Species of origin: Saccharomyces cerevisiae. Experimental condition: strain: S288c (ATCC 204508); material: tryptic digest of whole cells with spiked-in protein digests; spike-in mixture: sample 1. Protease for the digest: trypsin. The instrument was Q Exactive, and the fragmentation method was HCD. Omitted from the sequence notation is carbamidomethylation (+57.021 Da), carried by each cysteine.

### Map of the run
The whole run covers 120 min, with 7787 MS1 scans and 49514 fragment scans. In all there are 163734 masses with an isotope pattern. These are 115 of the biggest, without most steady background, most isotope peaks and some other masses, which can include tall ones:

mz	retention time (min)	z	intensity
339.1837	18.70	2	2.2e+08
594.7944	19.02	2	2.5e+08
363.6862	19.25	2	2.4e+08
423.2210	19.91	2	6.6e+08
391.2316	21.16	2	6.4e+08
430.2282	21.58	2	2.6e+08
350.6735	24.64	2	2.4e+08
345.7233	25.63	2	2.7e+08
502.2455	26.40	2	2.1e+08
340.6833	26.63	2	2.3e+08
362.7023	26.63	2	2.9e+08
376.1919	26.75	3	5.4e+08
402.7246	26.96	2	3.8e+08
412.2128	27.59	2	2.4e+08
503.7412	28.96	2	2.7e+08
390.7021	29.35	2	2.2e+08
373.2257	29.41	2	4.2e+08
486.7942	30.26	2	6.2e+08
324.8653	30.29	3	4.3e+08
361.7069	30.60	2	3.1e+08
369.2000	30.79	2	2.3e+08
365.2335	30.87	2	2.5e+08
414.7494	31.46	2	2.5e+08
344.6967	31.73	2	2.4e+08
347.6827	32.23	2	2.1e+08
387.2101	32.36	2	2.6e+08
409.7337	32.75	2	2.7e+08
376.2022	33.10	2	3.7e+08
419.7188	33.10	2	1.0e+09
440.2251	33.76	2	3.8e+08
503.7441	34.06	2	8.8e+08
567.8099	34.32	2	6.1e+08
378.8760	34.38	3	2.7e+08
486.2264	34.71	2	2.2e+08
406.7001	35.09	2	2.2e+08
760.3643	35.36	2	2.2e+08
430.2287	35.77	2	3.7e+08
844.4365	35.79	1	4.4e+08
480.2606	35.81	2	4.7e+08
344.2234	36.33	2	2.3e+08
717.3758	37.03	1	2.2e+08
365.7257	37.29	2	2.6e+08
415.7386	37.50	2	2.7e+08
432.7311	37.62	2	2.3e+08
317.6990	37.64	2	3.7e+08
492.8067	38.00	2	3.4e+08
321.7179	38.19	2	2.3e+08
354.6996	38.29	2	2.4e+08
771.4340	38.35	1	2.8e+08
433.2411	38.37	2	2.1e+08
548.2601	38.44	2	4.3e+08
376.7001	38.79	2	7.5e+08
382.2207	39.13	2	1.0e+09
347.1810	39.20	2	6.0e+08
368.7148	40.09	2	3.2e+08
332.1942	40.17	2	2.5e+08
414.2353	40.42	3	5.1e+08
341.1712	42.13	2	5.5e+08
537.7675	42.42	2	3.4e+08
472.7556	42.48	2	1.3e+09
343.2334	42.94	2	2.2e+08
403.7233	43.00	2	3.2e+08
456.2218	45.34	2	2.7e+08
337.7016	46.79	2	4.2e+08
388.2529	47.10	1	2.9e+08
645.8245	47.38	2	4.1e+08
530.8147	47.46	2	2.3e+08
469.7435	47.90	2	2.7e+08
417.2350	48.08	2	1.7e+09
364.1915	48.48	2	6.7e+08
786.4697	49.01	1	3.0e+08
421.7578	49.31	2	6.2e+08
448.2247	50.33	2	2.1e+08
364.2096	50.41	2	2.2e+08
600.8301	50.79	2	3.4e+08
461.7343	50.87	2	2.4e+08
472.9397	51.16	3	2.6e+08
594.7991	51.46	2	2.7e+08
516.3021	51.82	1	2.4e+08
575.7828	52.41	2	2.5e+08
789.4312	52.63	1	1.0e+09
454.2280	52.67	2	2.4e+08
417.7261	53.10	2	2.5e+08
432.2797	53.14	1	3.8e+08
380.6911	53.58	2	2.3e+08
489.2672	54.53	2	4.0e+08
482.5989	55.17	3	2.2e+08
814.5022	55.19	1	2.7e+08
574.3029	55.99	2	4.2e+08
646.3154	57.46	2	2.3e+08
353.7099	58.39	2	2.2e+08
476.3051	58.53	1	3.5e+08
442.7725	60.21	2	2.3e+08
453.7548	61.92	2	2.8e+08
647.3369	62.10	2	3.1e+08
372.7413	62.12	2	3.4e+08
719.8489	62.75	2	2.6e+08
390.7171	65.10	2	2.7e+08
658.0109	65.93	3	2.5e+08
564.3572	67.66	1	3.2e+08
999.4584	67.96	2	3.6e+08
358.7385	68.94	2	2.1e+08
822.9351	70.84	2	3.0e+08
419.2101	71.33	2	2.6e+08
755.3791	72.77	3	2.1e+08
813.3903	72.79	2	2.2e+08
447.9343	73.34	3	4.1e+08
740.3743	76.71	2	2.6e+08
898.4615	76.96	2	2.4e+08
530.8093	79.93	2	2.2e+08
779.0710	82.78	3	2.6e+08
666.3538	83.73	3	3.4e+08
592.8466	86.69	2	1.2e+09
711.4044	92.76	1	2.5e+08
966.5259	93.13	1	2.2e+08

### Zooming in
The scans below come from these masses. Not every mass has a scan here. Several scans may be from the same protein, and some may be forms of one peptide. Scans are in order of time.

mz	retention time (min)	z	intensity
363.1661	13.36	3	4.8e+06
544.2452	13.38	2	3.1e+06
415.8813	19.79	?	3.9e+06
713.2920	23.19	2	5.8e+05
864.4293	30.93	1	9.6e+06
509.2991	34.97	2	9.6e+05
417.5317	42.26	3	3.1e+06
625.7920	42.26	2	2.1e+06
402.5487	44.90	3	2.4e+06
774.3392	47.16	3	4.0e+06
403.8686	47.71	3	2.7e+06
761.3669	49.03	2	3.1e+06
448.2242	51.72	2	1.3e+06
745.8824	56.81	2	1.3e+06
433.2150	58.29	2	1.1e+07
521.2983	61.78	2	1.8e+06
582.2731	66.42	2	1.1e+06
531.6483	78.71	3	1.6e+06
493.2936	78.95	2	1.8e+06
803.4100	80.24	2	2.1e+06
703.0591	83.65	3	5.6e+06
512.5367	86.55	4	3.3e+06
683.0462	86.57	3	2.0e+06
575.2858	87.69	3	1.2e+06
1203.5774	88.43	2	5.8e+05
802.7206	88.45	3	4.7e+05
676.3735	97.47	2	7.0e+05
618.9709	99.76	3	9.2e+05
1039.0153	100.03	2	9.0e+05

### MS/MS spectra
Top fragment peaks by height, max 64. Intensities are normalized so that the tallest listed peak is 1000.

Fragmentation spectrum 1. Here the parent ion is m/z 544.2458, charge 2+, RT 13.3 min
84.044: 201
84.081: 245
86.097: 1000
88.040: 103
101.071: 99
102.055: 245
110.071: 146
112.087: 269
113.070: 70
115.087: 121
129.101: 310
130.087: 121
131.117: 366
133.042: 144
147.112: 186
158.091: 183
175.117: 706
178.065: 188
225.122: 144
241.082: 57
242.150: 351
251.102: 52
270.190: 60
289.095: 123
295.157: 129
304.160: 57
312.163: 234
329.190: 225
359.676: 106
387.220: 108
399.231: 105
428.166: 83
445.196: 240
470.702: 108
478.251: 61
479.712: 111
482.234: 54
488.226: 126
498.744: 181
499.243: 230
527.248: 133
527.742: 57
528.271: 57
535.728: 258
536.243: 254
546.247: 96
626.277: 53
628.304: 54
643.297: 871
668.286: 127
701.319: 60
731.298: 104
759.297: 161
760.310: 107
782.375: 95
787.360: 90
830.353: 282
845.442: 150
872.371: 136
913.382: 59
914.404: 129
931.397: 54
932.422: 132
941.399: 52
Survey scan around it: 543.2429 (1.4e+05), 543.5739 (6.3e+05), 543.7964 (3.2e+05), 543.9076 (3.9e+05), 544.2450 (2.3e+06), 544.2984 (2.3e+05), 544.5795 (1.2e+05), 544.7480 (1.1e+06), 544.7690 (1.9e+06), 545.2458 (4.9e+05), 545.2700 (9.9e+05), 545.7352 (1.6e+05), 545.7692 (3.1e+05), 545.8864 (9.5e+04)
Peak assignments:
ion	m/z
y1	175.117
y3	329.190
y5	546.247
y6	643.297
b2	289.095
b3	445.196
b6	759.297
b8	913.382
y1-17	158.091
y3-17	312.163
y6-17	626.277
y7-17	782.375
b3-17	428.166
a1	133.042
p-17^2	535.728
immonium Q-17	84.044
immonium Q	101.071
immonium R-17	112.087
Assignment: CQRPGCPGR
Confidence: 99%

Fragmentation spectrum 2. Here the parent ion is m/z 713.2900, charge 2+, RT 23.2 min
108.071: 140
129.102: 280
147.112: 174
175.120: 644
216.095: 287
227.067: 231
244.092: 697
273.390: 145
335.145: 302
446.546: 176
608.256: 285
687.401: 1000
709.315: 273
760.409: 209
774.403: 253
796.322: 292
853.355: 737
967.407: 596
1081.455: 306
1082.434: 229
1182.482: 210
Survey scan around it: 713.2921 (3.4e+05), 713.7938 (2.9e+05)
Peak assignments:
ion	m/z
y1	175.120
y2	335.145
y4	608.256
y5	709.315
y7	853.355
y8	967.407
y9	1081.455
y10	1182.482
b2	244.092
b2-17	227.067
a2	216.095
Assignment: NETNNGSTCICR
Confidence: 90%

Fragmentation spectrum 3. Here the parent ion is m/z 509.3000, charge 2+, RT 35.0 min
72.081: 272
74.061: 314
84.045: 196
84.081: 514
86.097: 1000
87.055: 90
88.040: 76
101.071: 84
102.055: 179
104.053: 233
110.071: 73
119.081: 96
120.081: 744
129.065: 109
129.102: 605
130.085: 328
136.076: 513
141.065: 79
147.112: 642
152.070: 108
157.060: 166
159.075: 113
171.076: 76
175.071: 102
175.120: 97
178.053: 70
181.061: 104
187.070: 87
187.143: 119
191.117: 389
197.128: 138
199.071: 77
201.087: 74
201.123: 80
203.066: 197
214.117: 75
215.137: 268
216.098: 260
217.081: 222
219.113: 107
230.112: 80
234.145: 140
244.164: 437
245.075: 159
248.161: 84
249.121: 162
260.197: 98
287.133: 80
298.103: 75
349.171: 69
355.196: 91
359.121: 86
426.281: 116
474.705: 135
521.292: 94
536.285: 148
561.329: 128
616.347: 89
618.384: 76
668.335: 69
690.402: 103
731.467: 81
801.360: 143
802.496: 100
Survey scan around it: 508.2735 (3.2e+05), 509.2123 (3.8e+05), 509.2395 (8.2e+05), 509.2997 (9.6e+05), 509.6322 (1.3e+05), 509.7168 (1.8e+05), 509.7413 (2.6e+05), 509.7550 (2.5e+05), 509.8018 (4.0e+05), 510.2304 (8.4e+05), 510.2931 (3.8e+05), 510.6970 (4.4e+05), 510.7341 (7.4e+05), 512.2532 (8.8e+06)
Peak assignments:
ion	m/z
y1	147.112
y5	618.384
y6	731.467
y7	802.496
b2	216.098
b3	287.133
y1-18	129.102
y1-17	130.085
b2-17	199.071
a1	74.061
immonium E-18	84.045
immonium K-17	84.081
immonium L/I	86.097
immonium N	87.055
immonium E	102.055
Assignment: TNALETLKK
Confidence: 99%

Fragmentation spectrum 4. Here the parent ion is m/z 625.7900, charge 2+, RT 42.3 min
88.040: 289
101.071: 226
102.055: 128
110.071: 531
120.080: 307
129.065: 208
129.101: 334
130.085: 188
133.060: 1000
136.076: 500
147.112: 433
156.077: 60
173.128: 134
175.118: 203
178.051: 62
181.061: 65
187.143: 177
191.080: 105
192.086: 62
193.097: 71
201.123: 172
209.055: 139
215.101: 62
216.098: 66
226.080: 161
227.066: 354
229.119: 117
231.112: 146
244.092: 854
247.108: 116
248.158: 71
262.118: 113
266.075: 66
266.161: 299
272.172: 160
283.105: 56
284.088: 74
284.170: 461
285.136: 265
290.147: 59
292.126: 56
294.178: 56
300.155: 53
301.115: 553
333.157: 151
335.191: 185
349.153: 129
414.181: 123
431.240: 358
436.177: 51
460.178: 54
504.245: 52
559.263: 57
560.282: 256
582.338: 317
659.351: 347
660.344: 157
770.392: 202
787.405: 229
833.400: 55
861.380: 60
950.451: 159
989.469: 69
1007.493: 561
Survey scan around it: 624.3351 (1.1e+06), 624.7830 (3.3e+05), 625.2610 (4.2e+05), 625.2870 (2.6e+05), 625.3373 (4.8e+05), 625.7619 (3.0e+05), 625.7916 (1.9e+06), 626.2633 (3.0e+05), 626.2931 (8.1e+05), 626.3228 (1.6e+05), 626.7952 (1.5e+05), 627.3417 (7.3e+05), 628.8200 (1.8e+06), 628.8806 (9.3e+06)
Peak assignments:
ion	m/z
y1	147.112
y2	284.170
y3	431.240
y4	560.282
y5	659.351
y6	787.405
y8	1007.493
y8^2	504.245
b2	244.092
b3	301.115
y1-18	129.101
y1-17	130.085
y2-18	266.161
b2-18	226.080
b2-17	227.066
b3-18	283.105
b3-17	284.088
a1	88.040
a2	216.098
int VE-28	201.123
int VE	229.119
int FH	285.136
int YQ	292.126
int QGY	349.153
immonium Q	101.071
immonium E	102.055
immonium H	110.071
immonium F	120.080
immonium Y	136.076
Assignment: DQGYQVEFHK
Confidence: 99%

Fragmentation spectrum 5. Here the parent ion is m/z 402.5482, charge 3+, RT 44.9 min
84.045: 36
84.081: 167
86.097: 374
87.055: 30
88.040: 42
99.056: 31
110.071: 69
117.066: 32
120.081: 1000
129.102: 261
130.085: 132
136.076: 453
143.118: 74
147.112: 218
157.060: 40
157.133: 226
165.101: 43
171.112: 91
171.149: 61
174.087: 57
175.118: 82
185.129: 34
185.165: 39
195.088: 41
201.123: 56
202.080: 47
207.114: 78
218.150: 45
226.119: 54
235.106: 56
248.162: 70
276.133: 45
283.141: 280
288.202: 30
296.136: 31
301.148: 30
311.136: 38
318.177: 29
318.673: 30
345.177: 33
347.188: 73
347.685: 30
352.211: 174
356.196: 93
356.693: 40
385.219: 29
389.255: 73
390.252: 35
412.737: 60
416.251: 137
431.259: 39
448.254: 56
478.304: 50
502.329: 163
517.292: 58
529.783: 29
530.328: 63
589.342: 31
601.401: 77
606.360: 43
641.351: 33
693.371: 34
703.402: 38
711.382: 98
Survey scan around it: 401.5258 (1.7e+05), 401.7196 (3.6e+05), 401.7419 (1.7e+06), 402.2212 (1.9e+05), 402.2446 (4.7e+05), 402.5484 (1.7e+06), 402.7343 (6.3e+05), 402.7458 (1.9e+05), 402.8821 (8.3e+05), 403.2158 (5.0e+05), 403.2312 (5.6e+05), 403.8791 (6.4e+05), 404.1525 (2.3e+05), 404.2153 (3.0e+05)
Peak assignments:
ion	m/z
y1	147.112
y2	248.162
y4	416.251
y5	517.292
y7	711.382
y7^2	356.196
y8^2	412.737
y9^2	448.254
y10^2	529.783
b2	311.136
b6^2	345.177
y1-18	129.102
y1-17	130.085
y6-18^2	318.673
y7-18	693.371
y7-18^2	347.188
y7-17^2	347.685
a2	283.141
int IG-28	143.118
int AI-28	157.133
int IG	171.112
int AI	185.129
int GH	195.088
int YA-28	207.114
int YA	235.106
int GHT	296.136
immonium K-17	84.081
immonium L/I	86.097
immonium H	110.071
immonium F	120.081
immonium Y	136.076
Assignment: FYAIGHTPATK
Confidence: 99%

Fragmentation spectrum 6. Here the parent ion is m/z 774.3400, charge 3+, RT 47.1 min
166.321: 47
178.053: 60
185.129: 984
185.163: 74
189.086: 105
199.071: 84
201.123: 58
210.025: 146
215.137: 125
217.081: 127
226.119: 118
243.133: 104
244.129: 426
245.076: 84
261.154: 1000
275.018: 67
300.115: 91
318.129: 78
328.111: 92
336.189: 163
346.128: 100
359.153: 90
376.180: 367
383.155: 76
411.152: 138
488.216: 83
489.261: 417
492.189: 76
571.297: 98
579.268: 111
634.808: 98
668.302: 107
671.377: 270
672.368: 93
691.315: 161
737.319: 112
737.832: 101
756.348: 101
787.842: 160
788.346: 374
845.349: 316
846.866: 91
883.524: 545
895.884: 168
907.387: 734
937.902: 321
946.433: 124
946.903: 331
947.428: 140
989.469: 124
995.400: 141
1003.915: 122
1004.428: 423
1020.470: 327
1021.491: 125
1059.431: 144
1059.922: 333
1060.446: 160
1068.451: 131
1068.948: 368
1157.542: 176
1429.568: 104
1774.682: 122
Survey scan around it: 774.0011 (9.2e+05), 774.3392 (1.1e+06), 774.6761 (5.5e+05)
Peak assignments: none made
Assignment: none found

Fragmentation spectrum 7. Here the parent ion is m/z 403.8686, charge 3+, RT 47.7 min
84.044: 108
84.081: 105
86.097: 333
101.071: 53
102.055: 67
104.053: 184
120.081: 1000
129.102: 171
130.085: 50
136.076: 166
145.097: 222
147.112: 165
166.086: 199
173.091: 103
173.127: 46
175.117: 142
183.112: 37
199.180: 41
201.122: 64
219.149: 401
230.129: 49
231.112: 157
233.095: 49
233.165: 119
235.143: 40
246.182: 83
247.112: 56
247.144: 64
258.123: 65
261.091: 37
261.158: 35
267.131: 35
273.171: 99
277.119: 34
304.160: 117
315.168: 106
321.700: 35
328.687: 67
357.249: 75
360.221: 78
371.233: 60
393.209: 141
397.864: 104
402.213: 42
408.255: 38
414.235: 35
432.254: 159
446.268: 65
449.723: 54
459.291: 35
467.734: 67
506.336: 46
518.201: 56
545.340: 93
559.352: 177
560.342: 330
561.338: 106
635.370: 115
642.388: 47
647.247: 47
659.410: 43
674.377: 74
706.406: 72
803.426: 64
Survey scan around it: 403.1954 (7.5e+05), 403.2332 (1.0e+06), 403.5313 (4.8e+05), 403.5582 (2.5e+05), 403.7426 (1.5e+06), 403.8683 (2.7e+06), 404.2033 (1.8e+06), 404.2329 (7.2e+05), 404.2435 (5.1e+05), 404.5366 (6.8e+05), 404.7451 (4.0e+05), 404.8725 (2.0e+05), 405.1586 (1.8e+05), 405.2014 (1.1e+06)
Peak assignments:
ion	m/z
y1	175.117
y2	304.160
y3	432.254
y4	545.340
y4^2	273.171
y5	674.377
y6	803.426
y6^2	402.213
y7^2	467.734
y5-18^2	328.687
y6-18^2	393.209
b2-18	258.123
b4-18	518.201
b5-18	647.247
a1	101.071
p-18^3	397.864
int ME-28	233.095
int ME	261.091
immonium E-18	84.044
immonium K-17	84.081
immonium L/I	86.097
immonium E	102.055
immonium M	104.053
immonium F	120.081
Assignment: QFMEELKER
Confidence: 99%

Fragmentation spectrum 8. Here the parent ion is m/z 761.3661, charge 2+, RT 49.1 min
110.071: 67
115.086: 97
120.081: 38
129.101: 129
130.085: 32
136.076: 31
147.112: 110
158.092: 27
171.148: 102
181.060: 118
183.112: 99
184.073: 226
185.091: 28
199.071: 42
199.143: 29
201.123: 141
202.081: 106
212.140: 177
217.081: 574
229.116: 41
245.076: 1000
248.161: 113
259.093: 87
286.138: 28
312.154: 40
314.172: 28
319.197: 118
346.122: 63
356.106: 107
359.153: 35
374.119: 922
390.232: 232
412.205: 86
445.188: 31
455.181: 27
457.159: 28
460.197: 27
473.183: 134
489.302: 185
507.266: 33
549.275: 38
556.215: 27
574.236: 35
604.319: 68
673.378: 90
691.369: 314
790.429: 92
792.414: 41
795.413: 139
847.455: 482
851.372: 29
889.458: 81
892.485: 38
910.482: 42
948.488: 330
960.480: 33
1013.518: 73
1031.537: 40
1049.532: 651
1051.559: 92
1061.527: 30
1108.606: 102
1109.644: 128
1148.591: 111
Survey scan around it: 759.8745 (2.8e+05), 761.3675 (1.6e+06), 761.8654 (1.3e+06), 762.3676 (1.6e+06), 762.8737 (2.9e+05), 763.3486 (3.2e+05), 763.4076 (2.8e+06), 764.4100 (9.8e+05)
Peak assignments:
ion	m/z
y1	147.112
y2	248.161
y3	319.197
y4	390.232
y5	489.302
y6	604.319
y7	691.369
y8	790.429
y9	847.455
y10	948.488
y11	1049.532
b2	245.076
b3	374.119
b4	473.183
b5	574.236
y1-18	129.101
y1-17	130.085
y11-18	1031.537
b3-18	356.106
b4-18	455.181
b5-18	556.215
a2	217.081
a3	346.122
int VT-18	183.112
int VT	201.123
int EV	229.116
int EE	259.093
int DVA	286.138
int GVSD	359.153
Assignment: DEEVTTGVSDVAATK
Confidence: 99%

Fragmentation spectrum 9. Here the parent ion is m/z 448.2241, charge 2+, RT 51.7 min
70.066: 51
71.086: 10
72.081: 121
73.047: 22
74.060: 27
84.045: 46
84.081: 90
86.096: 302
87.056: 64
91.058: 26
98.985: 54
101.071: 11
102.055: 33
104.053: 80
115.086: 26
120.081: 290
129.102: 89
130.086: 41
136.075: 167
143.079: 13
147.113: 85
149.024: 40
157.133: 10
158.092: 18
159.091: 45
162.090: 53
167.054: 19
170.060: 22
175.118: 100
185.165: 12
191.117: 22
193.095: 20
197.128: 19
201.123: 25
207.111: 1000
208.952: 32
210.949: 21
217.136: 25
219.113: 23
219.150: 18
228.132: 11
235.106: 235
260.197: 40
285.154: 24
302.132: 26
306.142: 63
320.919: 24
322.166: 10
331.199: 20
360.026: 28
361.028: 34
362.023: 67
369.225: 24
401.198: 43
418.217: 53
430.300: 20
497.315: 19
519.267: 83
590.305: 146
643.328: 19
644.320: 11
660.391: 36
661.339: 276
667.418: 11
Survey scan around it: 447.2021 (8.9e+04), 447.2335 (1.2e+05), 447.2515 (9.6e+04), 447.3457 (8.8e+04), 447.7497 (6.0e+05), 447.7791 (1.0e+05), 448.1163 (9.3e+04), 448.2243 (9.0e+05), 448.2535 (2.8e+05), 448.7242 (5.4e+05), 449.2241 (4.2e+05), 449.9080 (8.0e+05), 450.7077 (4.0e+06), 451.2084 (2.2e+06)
Peak assignments:
ion	m/z
y1	175.118
y3	418.217
y4	519.267
y5	590.305
y6	661.339
b2	235.106
b3	306.142
y1-17	158.092
y6-18	643.328
y6-18^2	322.166
a2	207.111
int AA-28	115.086
int AA	143.079
int FA-28	191.117
int FA	219.113
immonium T	74.060
immonium F	120.081
immonium W	159.091
Assignment: SFAATGWR
Confidence: 98%

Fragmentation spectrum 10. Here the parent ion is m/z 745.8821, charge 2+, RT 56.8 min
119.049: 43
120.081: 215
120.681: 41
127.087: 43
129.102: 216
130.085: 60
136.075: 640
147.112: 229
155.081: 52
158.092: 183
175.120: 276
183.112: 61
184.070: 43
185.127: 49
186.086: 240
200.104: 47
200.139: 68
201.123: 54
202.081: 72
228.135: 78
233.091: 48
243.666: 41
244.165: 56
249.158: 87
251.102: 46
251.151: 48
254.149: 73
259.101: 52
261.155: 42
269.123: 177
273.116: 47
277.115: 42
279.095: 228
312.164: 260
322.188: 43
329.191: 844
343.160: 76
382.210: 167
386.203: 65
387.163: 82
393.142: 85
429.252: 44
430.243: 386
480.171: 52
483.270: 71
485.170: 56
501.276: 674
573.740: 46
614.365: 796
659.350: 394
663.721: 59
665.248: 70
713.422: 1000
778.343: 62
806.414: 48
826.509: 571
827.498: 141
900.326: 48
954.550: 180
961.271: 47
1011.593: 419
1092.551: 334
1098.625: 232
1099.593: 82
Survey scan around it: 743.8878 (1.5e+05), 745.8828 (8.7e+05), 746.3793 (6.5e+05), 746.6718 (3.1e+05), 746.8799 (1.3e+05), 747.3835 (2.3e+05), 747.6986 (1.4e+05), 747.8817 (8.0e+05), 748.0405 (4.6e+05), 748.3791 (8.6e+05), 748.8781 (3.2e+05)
Peak assignments:
ion	m/z
y1	175.120
y3	329.191
y4	430.243
y5	501.276
y6	614.365
y7	713.422
y8	826.509
y10	1011.593
y11	1098.625
b2	279.095
b3	393.142
b4	480.171
b6	665.248
b7	778.343
y1-17	158.092
y3-17	312.164
y5-18	483.270
a2	251.102
int PG-28	127.087
int PG	155.081
int NS-18	184.070
int IA	185.127
int GQ	186.086
int NS	202.081
int NSG	259.101
int SGQI	386.203
int NSGQ	387.163
immonium Y	136.075
Assignment: YDNSGQIVIATPGR
Confidence: 99%

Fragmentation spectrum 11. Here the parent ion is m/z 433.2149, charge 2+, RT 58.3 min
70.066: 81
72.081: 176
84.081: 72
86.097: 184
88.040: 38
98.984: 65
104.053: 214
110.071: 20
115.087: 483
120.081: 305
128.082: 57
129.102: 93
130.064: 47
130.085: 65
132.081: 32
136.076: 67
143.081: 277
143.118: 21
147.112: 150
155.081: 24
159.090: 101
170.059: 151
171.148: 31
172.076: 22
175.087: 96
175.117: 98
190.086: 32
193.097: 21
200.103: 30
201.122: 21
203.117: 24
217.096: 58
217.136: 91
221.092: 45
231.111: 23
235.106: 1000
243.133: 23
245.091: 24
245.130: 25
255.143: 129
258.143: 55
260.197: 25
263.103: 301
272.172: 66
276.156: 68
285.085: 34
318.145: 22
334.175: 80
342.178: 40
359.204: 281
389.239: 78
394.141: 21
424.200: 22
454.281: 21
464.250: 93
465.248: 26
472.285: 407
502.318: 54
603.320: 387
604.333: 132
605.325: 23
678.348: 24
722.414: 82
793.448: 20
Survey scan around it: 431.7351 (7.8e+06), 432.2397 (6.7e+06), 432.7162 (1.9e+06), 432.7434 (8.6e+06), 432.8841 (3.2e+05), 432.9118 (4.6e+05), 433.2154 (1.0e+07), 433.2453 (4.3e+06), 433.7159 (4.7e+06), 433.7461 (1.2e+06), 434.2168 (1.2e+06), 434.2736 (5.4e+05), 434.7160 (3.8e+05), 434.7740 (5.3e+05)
Peak assignments:
ion	m/z
y1	175.117
y2	272.172
y3	359.204
y4	472.285
y5	603.320
b2	263.103
b3	394.141
y2-17	255.143
y3-17	342.178
y4-18	454.281
b2-18	245.091
a1	88.040
a2	235.106
p-18^2	424.200
int IS	201.122
int MI-28	217.136
int MI	245.130
immonium P	70.066
immonium L/I	86.097
immonium M	104.053
immonium F	120.081
Assignment: DFMISPR
Confidence: 99%

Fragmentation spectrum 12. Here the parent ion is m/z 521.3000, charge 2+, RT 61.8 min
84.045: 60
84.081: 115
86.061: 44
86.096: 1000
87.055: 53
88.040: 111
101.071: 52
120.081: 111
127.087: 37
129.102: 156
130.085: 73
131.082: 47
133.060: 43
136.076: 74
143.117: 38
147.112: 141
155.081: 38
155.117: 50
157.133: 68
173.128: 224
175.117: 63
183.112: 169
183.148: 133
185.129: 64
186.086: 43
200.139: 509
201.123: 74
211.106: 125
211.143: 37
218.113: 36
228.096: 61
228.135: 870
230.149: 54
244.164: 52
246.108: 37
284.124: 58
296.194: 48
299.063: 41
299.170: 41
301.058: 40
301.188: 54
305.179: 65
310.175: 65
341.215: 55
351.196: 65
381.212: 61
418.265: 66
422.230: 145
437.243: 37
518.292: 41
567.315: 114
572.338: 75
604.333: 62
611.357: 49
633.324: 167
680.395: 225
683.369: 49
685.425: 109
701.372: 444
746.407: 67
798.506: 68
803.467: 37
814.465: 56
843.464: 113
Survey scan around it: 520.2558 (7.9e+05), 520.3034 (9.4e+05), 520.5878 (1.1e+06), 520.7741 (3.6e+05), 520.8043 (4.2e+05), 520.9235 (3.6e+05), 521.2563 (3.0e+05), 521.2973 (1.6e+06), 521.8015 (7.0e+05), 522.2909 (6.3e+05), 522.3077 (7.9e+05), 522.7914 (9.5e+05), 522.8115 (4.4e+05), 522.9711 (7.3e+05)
Peak assignments:
ion	m/z
y1	147.112
y3	305.179
y4	418.265
y6	604.333
y7	701.372
y7^2	351.196
y8	814.465
b2	228.135
b3	341.215
y1-18	129.102
y1-17	130.085
y2-18	230.149
y7-18	683.369
b2-17	211.106
a2	200.139
int PG-28	127.087
int PG	155.081
int IP-28	183.148
int IP	211.143
int PGE	284.124
immonium E-18	84.045
immonium K-17	84.081
immonium L/I	86.096
immonium N	87.055
Assignment: LNIPGELGTK
Confidence: 99%

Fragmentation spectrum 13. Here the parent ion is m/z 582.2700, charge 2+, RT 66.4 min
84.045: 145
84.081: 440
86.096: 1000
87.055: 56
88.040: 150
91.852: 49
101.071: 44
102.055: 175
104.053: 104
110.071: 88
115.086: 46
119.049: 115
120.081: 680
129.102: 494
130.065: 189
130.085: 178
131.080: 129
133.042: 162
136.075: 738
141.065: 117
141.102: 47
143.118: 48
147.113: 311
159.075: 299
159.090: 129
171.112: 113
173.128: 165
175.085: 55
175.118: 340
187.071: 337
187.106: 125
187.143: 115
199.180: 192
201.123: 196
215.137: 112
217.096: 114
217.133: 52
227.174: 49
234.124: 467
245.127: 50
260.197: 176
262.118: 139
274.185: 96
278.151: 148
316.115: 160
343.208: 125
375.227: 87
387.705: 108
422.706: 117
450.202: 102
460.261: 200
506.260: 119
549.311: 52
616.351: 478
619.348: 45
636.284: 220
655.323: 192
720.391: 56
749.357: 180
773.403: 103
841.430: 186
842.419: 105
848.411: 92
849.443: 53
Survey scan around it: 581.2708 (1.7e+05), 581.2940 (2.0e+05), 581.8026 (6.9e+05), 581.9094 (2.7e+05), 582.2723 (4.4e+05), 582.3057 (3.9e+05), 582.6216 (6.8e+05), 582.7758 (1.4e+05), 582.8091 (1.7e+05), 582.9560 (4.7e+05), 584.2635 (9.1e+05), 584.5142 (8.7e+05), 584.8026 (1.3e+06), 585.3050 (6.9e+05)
Peak assignments:
ion	m/z
y1	147.113
y2	278.151
y4	450.202
y5	636.284
y6	749.357
b2	187.071
b3	316.115
y1-18	129.102
y1-17	130.085
a2	159.075
immonium E-18	84.045
immonium K-17	84.081
immonium L/I	86.096
immonium D	88.040
immonium E	102.055
immonium M	104.053
immonium W	159.090
Assignment: GEEVIWGDMK
Confidence: 99%

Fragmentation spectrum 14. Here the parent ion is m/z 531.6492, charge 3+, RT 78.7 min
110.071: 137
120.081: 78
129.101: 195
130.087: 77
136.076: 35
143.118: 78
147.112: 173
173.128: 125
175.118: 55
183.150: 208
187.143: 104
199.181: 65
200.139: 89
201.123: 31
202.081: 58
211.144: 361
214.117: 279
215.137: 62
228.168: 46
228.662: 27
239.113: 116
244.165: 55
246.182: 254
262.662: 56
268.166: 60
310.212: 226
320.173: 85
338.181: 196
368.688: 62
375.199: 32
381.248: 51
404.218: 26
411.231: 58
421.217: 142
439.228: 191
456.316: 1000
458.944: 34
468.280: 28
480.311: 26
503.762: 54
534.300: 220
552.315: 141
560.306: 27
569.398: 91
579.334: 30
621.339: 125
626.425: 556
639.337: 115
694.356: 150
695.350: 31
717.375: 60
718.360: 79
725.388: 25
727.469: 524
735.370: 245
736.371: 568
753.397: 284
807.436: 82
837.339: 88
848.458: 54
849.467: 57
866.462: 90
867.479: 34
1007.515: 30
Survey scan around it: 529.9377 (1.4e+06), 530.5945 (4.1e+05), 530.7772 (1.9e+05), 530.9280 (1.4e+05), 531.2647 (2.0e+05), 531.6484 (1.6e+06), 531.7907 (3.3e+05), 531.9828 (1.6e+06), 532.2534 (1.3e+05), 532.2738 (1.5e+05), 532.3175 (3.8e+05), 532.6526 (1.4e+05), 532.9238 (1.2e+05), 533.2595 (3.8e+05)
Peak assignments:
ion	m/z
y1	147.112
y2	246.182
y4	456.316
y4^2	228.662
y5	569.398
y6	626.425
y7	727.469
b2	201.123
b3	338.181
b4	439.228
b5	552.315
b6	639.337
b6^2	320.173
b7	753.397
b8	866.462
y1-18	129.101
y1-17	130.087
y2-18	228.168
b4-18	421.217
b5-18	534.300
b6-18	621.339
b7-18	735.370
b7-17	736.371
b7-17^2	368.688
b8-18	848.458
b10-17	1007.515
b10-18^2	503.762
b11-18^2	560.306
a2	173.128
a4	411.231
a7	725.388
int IP-28	183.150
int TI-28	187.143
int SN	202.081
int IP	211.144
int TI	215.137
int HT	239.113
int GIP	268.166
int PIV	310.212
int GIPI	381.248
immonium H	110.071
b8-18 iso1	849.467
Assignment: SLHTISNLTGIPIVK
Confidence: 99%

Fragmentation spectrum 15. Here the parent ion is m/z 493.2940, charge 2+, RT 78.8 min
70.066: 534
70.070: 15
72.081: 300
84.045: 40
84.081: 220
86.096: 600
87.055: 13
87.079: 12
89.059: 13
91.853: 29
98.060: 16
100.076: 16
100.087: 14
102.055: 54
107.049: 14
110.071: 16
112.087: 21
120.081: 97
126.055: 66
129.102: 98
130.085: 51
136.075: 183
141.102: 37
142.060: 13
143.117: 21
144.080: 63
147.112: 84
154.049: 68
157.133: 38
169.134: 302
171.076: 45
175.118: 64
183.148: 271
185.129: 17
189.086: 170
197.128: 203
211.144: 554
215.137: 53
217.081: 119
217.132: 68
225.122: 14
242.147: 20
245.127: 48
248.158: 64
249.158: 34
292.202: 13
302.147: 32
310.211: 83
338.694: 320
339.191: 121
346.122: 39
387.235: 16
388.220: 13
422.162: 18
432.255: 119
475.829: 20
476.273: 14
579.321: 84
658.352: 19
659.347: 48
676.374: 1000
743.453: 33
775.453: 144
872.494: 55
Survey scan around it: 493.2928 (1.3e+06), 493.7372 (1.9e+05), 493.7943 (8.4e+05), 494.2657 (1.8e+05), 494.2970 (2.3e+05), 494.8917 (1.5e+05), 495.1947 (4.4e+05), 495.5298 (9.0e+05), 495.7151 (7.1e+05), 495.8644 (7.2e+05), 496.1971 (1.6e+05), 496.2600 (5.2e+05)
Peak assignments:
ion	m/z
y1	175.118
y4	432.255
y5	579.321
y6	676.374
y6^2	338.694
y7	775.453
y7^2	388.220
y8	872.494
b2	211.144
b3	310.211
y2-17	245.127
y6-17	659.347
b3-18	292.202
a2	183.148
int PV-28	169.134
int PV	197.128
int PFG	302.147
immonium P	70.066
immonium V	72.081
immonium L/I	86.096
immonium R-17	112.087
immonium F	120.081
Assignment: LPVPFGLSR
Confidence: 99%

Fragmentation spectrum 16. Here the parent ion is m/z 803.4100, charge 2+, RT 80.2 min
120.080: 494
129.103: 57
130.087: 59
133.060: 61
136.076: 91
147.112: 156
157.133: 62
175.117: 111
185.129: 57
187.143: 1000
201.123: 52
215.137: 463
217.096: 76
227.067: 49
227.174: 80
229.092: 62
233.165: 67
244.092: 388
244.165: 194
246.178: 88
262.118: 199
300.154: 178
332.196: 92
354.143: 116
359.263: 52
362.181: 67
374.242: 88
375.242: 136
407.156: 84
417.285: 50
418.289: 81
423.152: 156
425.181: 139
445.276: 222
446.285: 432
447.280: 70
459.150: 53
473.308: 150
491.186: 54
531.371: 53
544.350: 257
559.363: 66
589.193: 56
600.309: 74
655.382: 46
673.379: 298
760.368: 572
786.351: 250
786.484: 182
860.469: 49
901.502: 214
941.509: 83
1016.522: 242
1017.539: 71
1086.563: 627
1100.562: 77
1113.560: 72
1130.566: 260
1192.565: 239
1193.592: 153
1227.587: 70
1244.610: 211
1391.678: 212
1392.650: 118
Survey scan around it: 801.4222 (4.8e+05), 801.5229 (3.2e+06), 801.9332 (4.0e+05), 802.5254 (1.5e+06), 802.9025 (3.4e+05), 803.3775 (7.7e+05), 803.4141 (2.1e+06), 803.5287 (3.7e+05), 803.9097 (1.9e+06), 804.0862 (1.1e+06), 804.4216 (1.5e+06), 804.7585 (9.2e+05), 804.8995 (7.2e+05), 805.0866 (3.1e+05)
Peak assignments:
ion	m/z
y1	147.112
y2	246.178
y3	359.263
y4	473.308
y5	544.350
y6	673.379
y7	786.484
y8	901.502
y9	1016.522
y10	1130.566
y11	1244.610
y12	1391.678
b2	215.137
y1-18	129.103
y1-17	130.087
y6-18	655.382
y10-17	1113.560
y11-17	1227.587
a2	187.143
int NN	229.092
int FN	262.118
int FNND	491.186
immonium F	120.080
Assignment: TLFNNDDIEANLVK
Confidence: 99%

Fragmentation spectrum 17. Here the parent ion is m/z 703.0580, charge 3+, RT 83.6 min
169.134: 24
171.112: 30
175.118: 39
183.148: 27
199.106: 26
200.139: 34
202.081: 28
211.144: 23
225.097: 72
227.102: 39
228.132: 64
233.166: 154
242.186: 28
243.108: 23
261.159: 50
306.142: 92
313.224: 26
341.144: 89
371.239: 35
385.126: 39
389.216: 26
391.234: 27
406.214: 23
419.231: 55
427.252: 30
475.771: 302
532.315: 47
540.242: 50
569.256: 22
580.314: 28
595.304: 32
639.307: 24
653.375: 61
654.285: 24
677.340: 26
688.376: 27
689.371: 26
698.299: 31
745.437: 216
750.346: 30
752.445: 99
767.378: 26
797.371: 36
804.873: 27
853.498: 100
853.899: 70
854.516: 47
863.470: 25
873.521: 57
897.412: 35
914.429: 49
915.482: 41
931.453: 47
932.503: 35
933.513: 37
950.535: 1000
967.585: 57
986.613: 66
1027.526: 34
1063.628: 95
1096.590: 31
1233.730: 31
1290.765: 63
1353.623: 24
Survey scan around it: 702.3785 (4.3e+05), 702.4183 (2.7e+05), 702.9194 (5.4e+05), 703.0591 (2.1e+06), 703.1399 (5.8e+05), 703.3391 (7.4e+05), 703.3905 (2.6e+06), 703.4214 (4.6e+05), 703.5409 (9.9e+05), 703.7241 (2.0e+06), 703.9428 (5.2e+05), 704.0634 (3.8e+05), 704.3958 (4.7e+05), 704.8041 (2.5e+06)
Peak assignments: none made
Assignment: unidentified

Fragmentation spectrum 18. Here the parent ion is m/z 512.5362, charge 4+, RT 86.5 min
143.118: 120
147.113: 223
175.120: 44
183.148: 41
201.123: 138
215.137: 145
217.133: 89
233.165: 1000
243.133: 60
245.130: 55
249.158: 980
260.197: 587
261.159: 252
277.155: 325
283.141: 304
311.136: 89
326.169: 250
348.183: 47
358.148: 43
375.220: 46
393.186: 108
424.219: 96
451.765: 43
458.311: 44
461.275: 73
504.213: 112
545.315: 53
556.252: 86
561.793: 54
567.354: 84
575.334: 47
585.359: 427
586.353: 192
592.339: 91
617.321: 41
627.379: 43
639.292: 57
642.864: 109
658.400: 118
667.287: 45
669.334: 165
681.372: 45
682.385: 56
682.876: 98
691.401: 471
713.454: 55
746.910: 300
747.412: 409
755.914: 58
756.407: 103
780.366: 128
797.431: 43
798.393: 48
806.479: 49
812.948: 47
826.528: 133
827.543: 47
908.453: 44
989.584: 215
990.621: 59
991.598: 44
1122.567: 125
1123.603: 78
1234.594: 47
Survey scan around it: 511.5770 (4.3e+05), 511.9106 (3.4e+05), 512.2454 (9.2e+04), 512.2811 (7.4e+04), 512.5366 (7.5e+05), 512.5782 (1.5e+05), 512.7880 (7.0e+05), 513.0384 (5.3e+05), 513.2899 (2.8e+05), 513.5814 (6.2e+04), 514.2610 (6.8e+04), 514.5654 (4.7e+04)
Peak assignments:
ion	m/z
y1	147.113
y2	260.197
y3	375.220
y5	585.359
y6	713.454
y7	826.528
y8	989.584
y10^2	592.339
y11^2	642.864
y12^2	691.401
y13^2	755.914
b2	277.155
b3	424.219
y5-18	567.354
y12-18^2	682.385
y12-17^2	682.876
y13-18^2	746.910
y13-17^2	747.412
a2	249.158
int IE-28	215.137
int FI-28	233.165
int IE	243.133
int FI	261.159
int YF-28	283.141
int YF	311.136
int PLD	326.169
int GHY	358.148
int PTGH	393.186
int PTGHY	556.252
int PTGHYL	669.334
Assignment: LYFIEPTGHYLKPLDLK
Confidence: 99%

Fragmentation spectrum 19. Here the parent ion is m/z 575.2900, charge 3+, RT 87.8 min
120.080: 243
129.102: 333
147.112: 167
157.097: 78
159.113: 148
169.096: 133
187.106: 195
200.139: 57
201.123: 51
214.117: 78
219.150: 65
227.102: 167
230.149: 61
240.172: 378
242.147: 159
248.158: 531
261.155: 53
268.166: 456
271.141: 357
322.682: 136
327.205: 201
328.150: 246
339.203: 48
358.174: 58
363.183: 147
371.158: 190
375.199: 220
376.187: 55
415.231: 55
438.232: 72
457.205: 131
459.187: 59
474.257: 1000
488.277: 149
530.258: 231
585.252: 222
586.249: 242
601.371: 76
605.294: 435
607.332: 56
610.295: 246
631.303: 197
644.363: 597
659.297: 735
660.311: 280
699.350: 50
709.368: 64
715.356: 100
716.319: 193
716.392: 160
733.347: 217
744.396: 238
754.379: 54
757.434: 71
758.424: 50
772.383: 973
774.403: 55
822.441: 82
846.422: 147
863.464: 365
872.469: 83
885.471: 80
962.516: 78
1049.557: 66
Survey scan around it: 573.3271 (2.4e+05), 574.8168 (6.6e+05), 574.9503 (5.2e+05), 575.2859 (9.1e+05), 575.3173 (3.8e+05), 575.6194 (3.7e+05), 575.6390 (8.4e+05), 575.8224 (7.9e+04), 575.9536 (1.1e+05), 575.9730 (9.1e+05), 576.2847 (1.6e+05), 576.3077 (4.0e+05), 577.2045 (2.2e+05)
Peak assignments: none made
Assignment: unidentified

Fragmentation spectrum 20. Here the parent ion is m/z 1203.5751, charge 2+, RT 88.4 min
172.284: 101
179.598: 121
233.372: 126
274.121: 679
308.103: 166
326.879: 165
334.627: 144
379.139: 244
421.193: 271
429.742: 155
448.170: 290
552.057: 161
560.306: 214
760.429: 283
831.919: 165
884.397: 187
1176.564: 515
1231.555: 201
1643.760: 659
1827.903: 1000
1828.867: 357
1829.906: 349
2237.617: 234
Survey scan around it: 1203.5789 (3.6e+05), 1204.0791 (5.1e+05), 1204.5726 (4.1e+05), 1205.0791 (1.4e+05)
Peak assignments:
ion	m/z
y5	560.306
y7	760.429
y11	1176.564
y17	1827.903
b2	274.121
b3	421.193
b17-18	1828.867
Assignment: ICFASPSPLQEACANSINDALK
Confidence: 90%

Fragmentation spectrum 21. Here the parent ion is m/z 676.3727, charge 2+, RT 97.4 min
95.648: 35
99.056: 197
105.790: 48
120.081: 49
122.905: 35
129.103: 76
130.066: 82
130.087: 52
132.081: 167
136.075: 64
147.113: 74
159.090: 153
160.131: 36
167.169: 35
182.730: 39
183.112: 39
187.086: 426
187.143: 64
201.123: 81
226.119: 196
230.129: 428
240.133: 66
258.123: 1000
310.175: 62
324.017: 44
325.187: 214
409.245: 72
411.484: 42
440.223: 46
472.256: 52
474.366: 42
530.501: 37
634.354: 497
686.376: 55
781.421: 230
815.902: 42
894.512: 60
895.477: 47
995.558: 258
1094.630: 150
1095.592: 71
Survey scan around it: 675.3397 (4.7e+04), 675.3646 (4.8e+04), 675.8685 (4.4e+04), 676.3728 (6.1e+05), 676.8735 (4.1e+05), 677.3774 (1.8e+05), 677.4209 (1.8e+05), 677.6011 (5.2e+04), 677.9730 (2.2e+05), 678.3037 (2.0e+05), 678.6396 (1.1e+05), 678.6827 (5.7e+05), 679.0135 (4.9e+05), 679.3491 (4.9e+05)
Peak assignments:
ion	m/z
y1	147.113
y2	310.175
y3	409.245
y5	634.354
y6	781.421
y7	894.512
y8	995.558
y9	1094.630
b2	258.123
y1-18	129.103
y1-17	130.087
b4-18	440.223
a2	230.129
int VT-18	183.112
int VT	201.123
int PQ	226.119
int PQV	325.187
int FPQV	472.256
immonium F	120.081
immonium Y	136.075
immonium W	159.090
Assignment: AWVTLFPQVYK
Confidence: 99%

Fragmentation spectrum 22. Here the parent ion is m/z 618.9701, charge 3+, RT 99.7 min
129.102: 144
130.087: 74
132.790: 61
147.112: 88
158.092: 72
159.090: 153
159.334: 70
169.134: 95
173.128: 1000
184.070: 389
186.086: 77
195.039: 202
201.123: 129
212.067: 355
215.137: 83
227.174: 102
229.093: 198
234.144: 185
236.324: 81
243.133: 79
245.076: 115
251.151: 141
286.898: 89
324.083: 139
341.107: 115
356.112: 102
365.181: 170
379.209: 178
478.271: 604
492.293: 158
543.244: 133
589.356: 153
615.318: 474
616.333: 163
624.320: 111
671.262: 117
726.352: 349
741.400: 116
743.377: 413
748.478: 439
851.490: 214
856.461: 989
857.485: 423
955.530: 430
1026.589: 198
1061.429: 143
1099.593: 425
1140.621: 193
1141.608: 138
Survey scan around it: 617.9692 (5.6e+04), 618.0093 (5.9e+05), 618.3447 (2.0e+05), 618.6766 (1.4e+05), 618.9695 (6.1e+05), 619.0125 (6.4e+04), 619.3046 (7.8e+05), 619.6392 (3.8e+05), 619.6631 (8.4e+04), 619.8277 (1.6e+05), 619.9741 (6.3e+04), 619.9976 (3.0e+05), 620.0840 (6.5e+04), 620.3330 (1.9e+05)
Peak assignments:
ion	m/z
y1	147.112
y2	234.144
y3	365.181
y4	478.271
y5	615.318
y6	743.377
y7	856.461
y8	955.530
y9	1026.589
y10	1140.621
b2	229.093
y1-18	129.102
y1-17	130.087
y6-17	726.352
b2-17	212.067
b3-17	341.107
int NA-28	158.092
int NA	186.086
int EL-28	215.137
int EL	243.133
int ED	245.076
int HL	251.151
int IQH	379.209
int IQHL	492.293
Assignment: NNEDELNAVIQHLMSK
Confidence: 99%

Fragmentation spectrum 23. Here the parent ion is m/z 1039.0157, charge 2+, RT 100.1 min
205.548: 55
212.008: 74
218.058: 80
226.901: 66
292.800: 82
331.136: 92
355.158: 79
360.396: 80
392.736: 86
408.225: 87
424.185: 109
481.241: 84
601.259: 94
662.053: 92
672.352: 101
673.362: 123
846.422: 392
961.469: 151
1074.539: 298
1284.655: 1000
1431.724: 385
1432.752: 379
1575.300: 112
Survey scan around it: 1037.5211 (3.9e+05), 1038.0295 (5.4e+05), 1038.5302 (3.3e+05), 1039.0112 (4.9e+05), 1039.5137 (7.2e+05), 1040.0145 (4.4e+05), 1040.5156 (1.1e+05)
Peak assignments:
ion	m/z
y8	846.422
y9	961.469
y9^2	481.241
y10	1074.539
y12	1284.655
y13	1431.724
b4-18	355.158
int GC	218.058
Assignment: ESVGCIFPILDGASQNEIK
Confidence: 90%

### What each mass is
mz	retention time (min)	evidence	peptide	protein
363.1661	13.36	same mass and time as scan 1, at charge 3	CQRPGCPGR	GCD11
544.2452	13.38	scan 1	CQRPGCPGR	GCD11
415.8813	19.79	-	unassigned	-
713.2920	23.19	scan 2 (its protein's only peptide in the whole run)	NETNNGSTCICR	BUD31 (rests on one peptide)
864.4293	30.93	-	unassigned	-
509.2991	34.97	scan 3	TNALETLKK	MAK5
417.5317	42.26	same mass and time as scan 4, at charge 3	DQGYQVEFHK	SER33
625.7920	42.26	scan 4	DQGYQVEFHK	SER33
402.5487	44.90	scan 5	FYAIGHTPATK	TRR1
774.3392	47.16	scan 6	unassigned	-
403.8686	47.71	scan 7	QFMEELKER	CDC3
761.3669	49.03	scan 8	DEEVTTGVSDVAATK	RRP12
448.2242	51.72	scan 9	SFAATGWR	BNA3
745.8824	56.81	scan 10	YDNSGQIVIATPGR	MAK5
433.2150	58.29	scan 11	DFMISPR	GCD11
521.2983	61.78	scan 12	LNIPGELGTK	ARH1
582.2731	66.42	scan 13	GEEVIWGDMK	LRO1
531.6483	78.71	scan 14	SLHTISNLTGIPIVK	TRA1
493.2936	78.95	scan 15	LPVPFGLSR	ARH1
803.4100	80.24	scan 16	TLFNNDDIEANLVK	CDC3
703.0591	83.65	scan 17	unassigned	-
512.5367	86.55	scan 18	LYFIEPTGHYLKPLDLK	CDC3
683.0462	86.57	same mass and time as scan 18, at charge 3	LYFIEPTGHYLKPLDLK	CDC3
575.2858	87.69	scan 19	unassigned	-
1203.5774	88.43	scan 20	ICFASPSPLQEACANSINDALK	BNA3
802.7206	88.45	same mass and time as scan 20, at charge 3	ICFASPSPLQEACANSINDALK	BNA3
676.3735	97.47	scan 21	AWVTLFPQVYK	TRA1
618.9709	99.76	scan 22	NNEDELNAVIQHLMSK	MAK5
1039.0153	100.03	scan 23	ESVGCIFPILDGASQNEIK	YBR053C

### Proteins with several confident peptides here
- Scans 1 and 11: 2 peptides of Eukaryotic translation initiation factor 2 subunit gamma (GCD11, P32481). These scans cover residues 174-182 and 308-314 of its 527 residues.
- Scans 3, 10 and 22: 3 peptides of ATP-dependent RNA helicase MAK5 (MAK5, P38112). These scans cover residues 296-309, 402-417 and 759-767 of its 773 residues.
- Scans 7, 16 and 18: 3 peptides of Cell division control protein 3 (CDC3, P32457). These scans cover residues 138-151, 254-270 and 387-395 of its 520 residues.
- Scans 9 and 20: 2 peptides of Probable kynurenine--oxoglutarate transaminase BNA3 (BNA3, P47039). These scans cover residues 272-279 and 301-322 of its 444 residues.
- Scans 12 and 15: 2 peptides of Probable NADPH:adrenodoxin oxidoreductase, mitochondrial (ARH1, P48360). These scans cover residues 50-58 and 128-137 of its 493 residues.
- Scans 14 and 21: 2 peptides of SAGA complex/NuA4 acetyltransferase complex subunit TRA1 (TRA1, P38811). These scans cover residues 1310-1324 and 2559-2569 of its 3744 residues.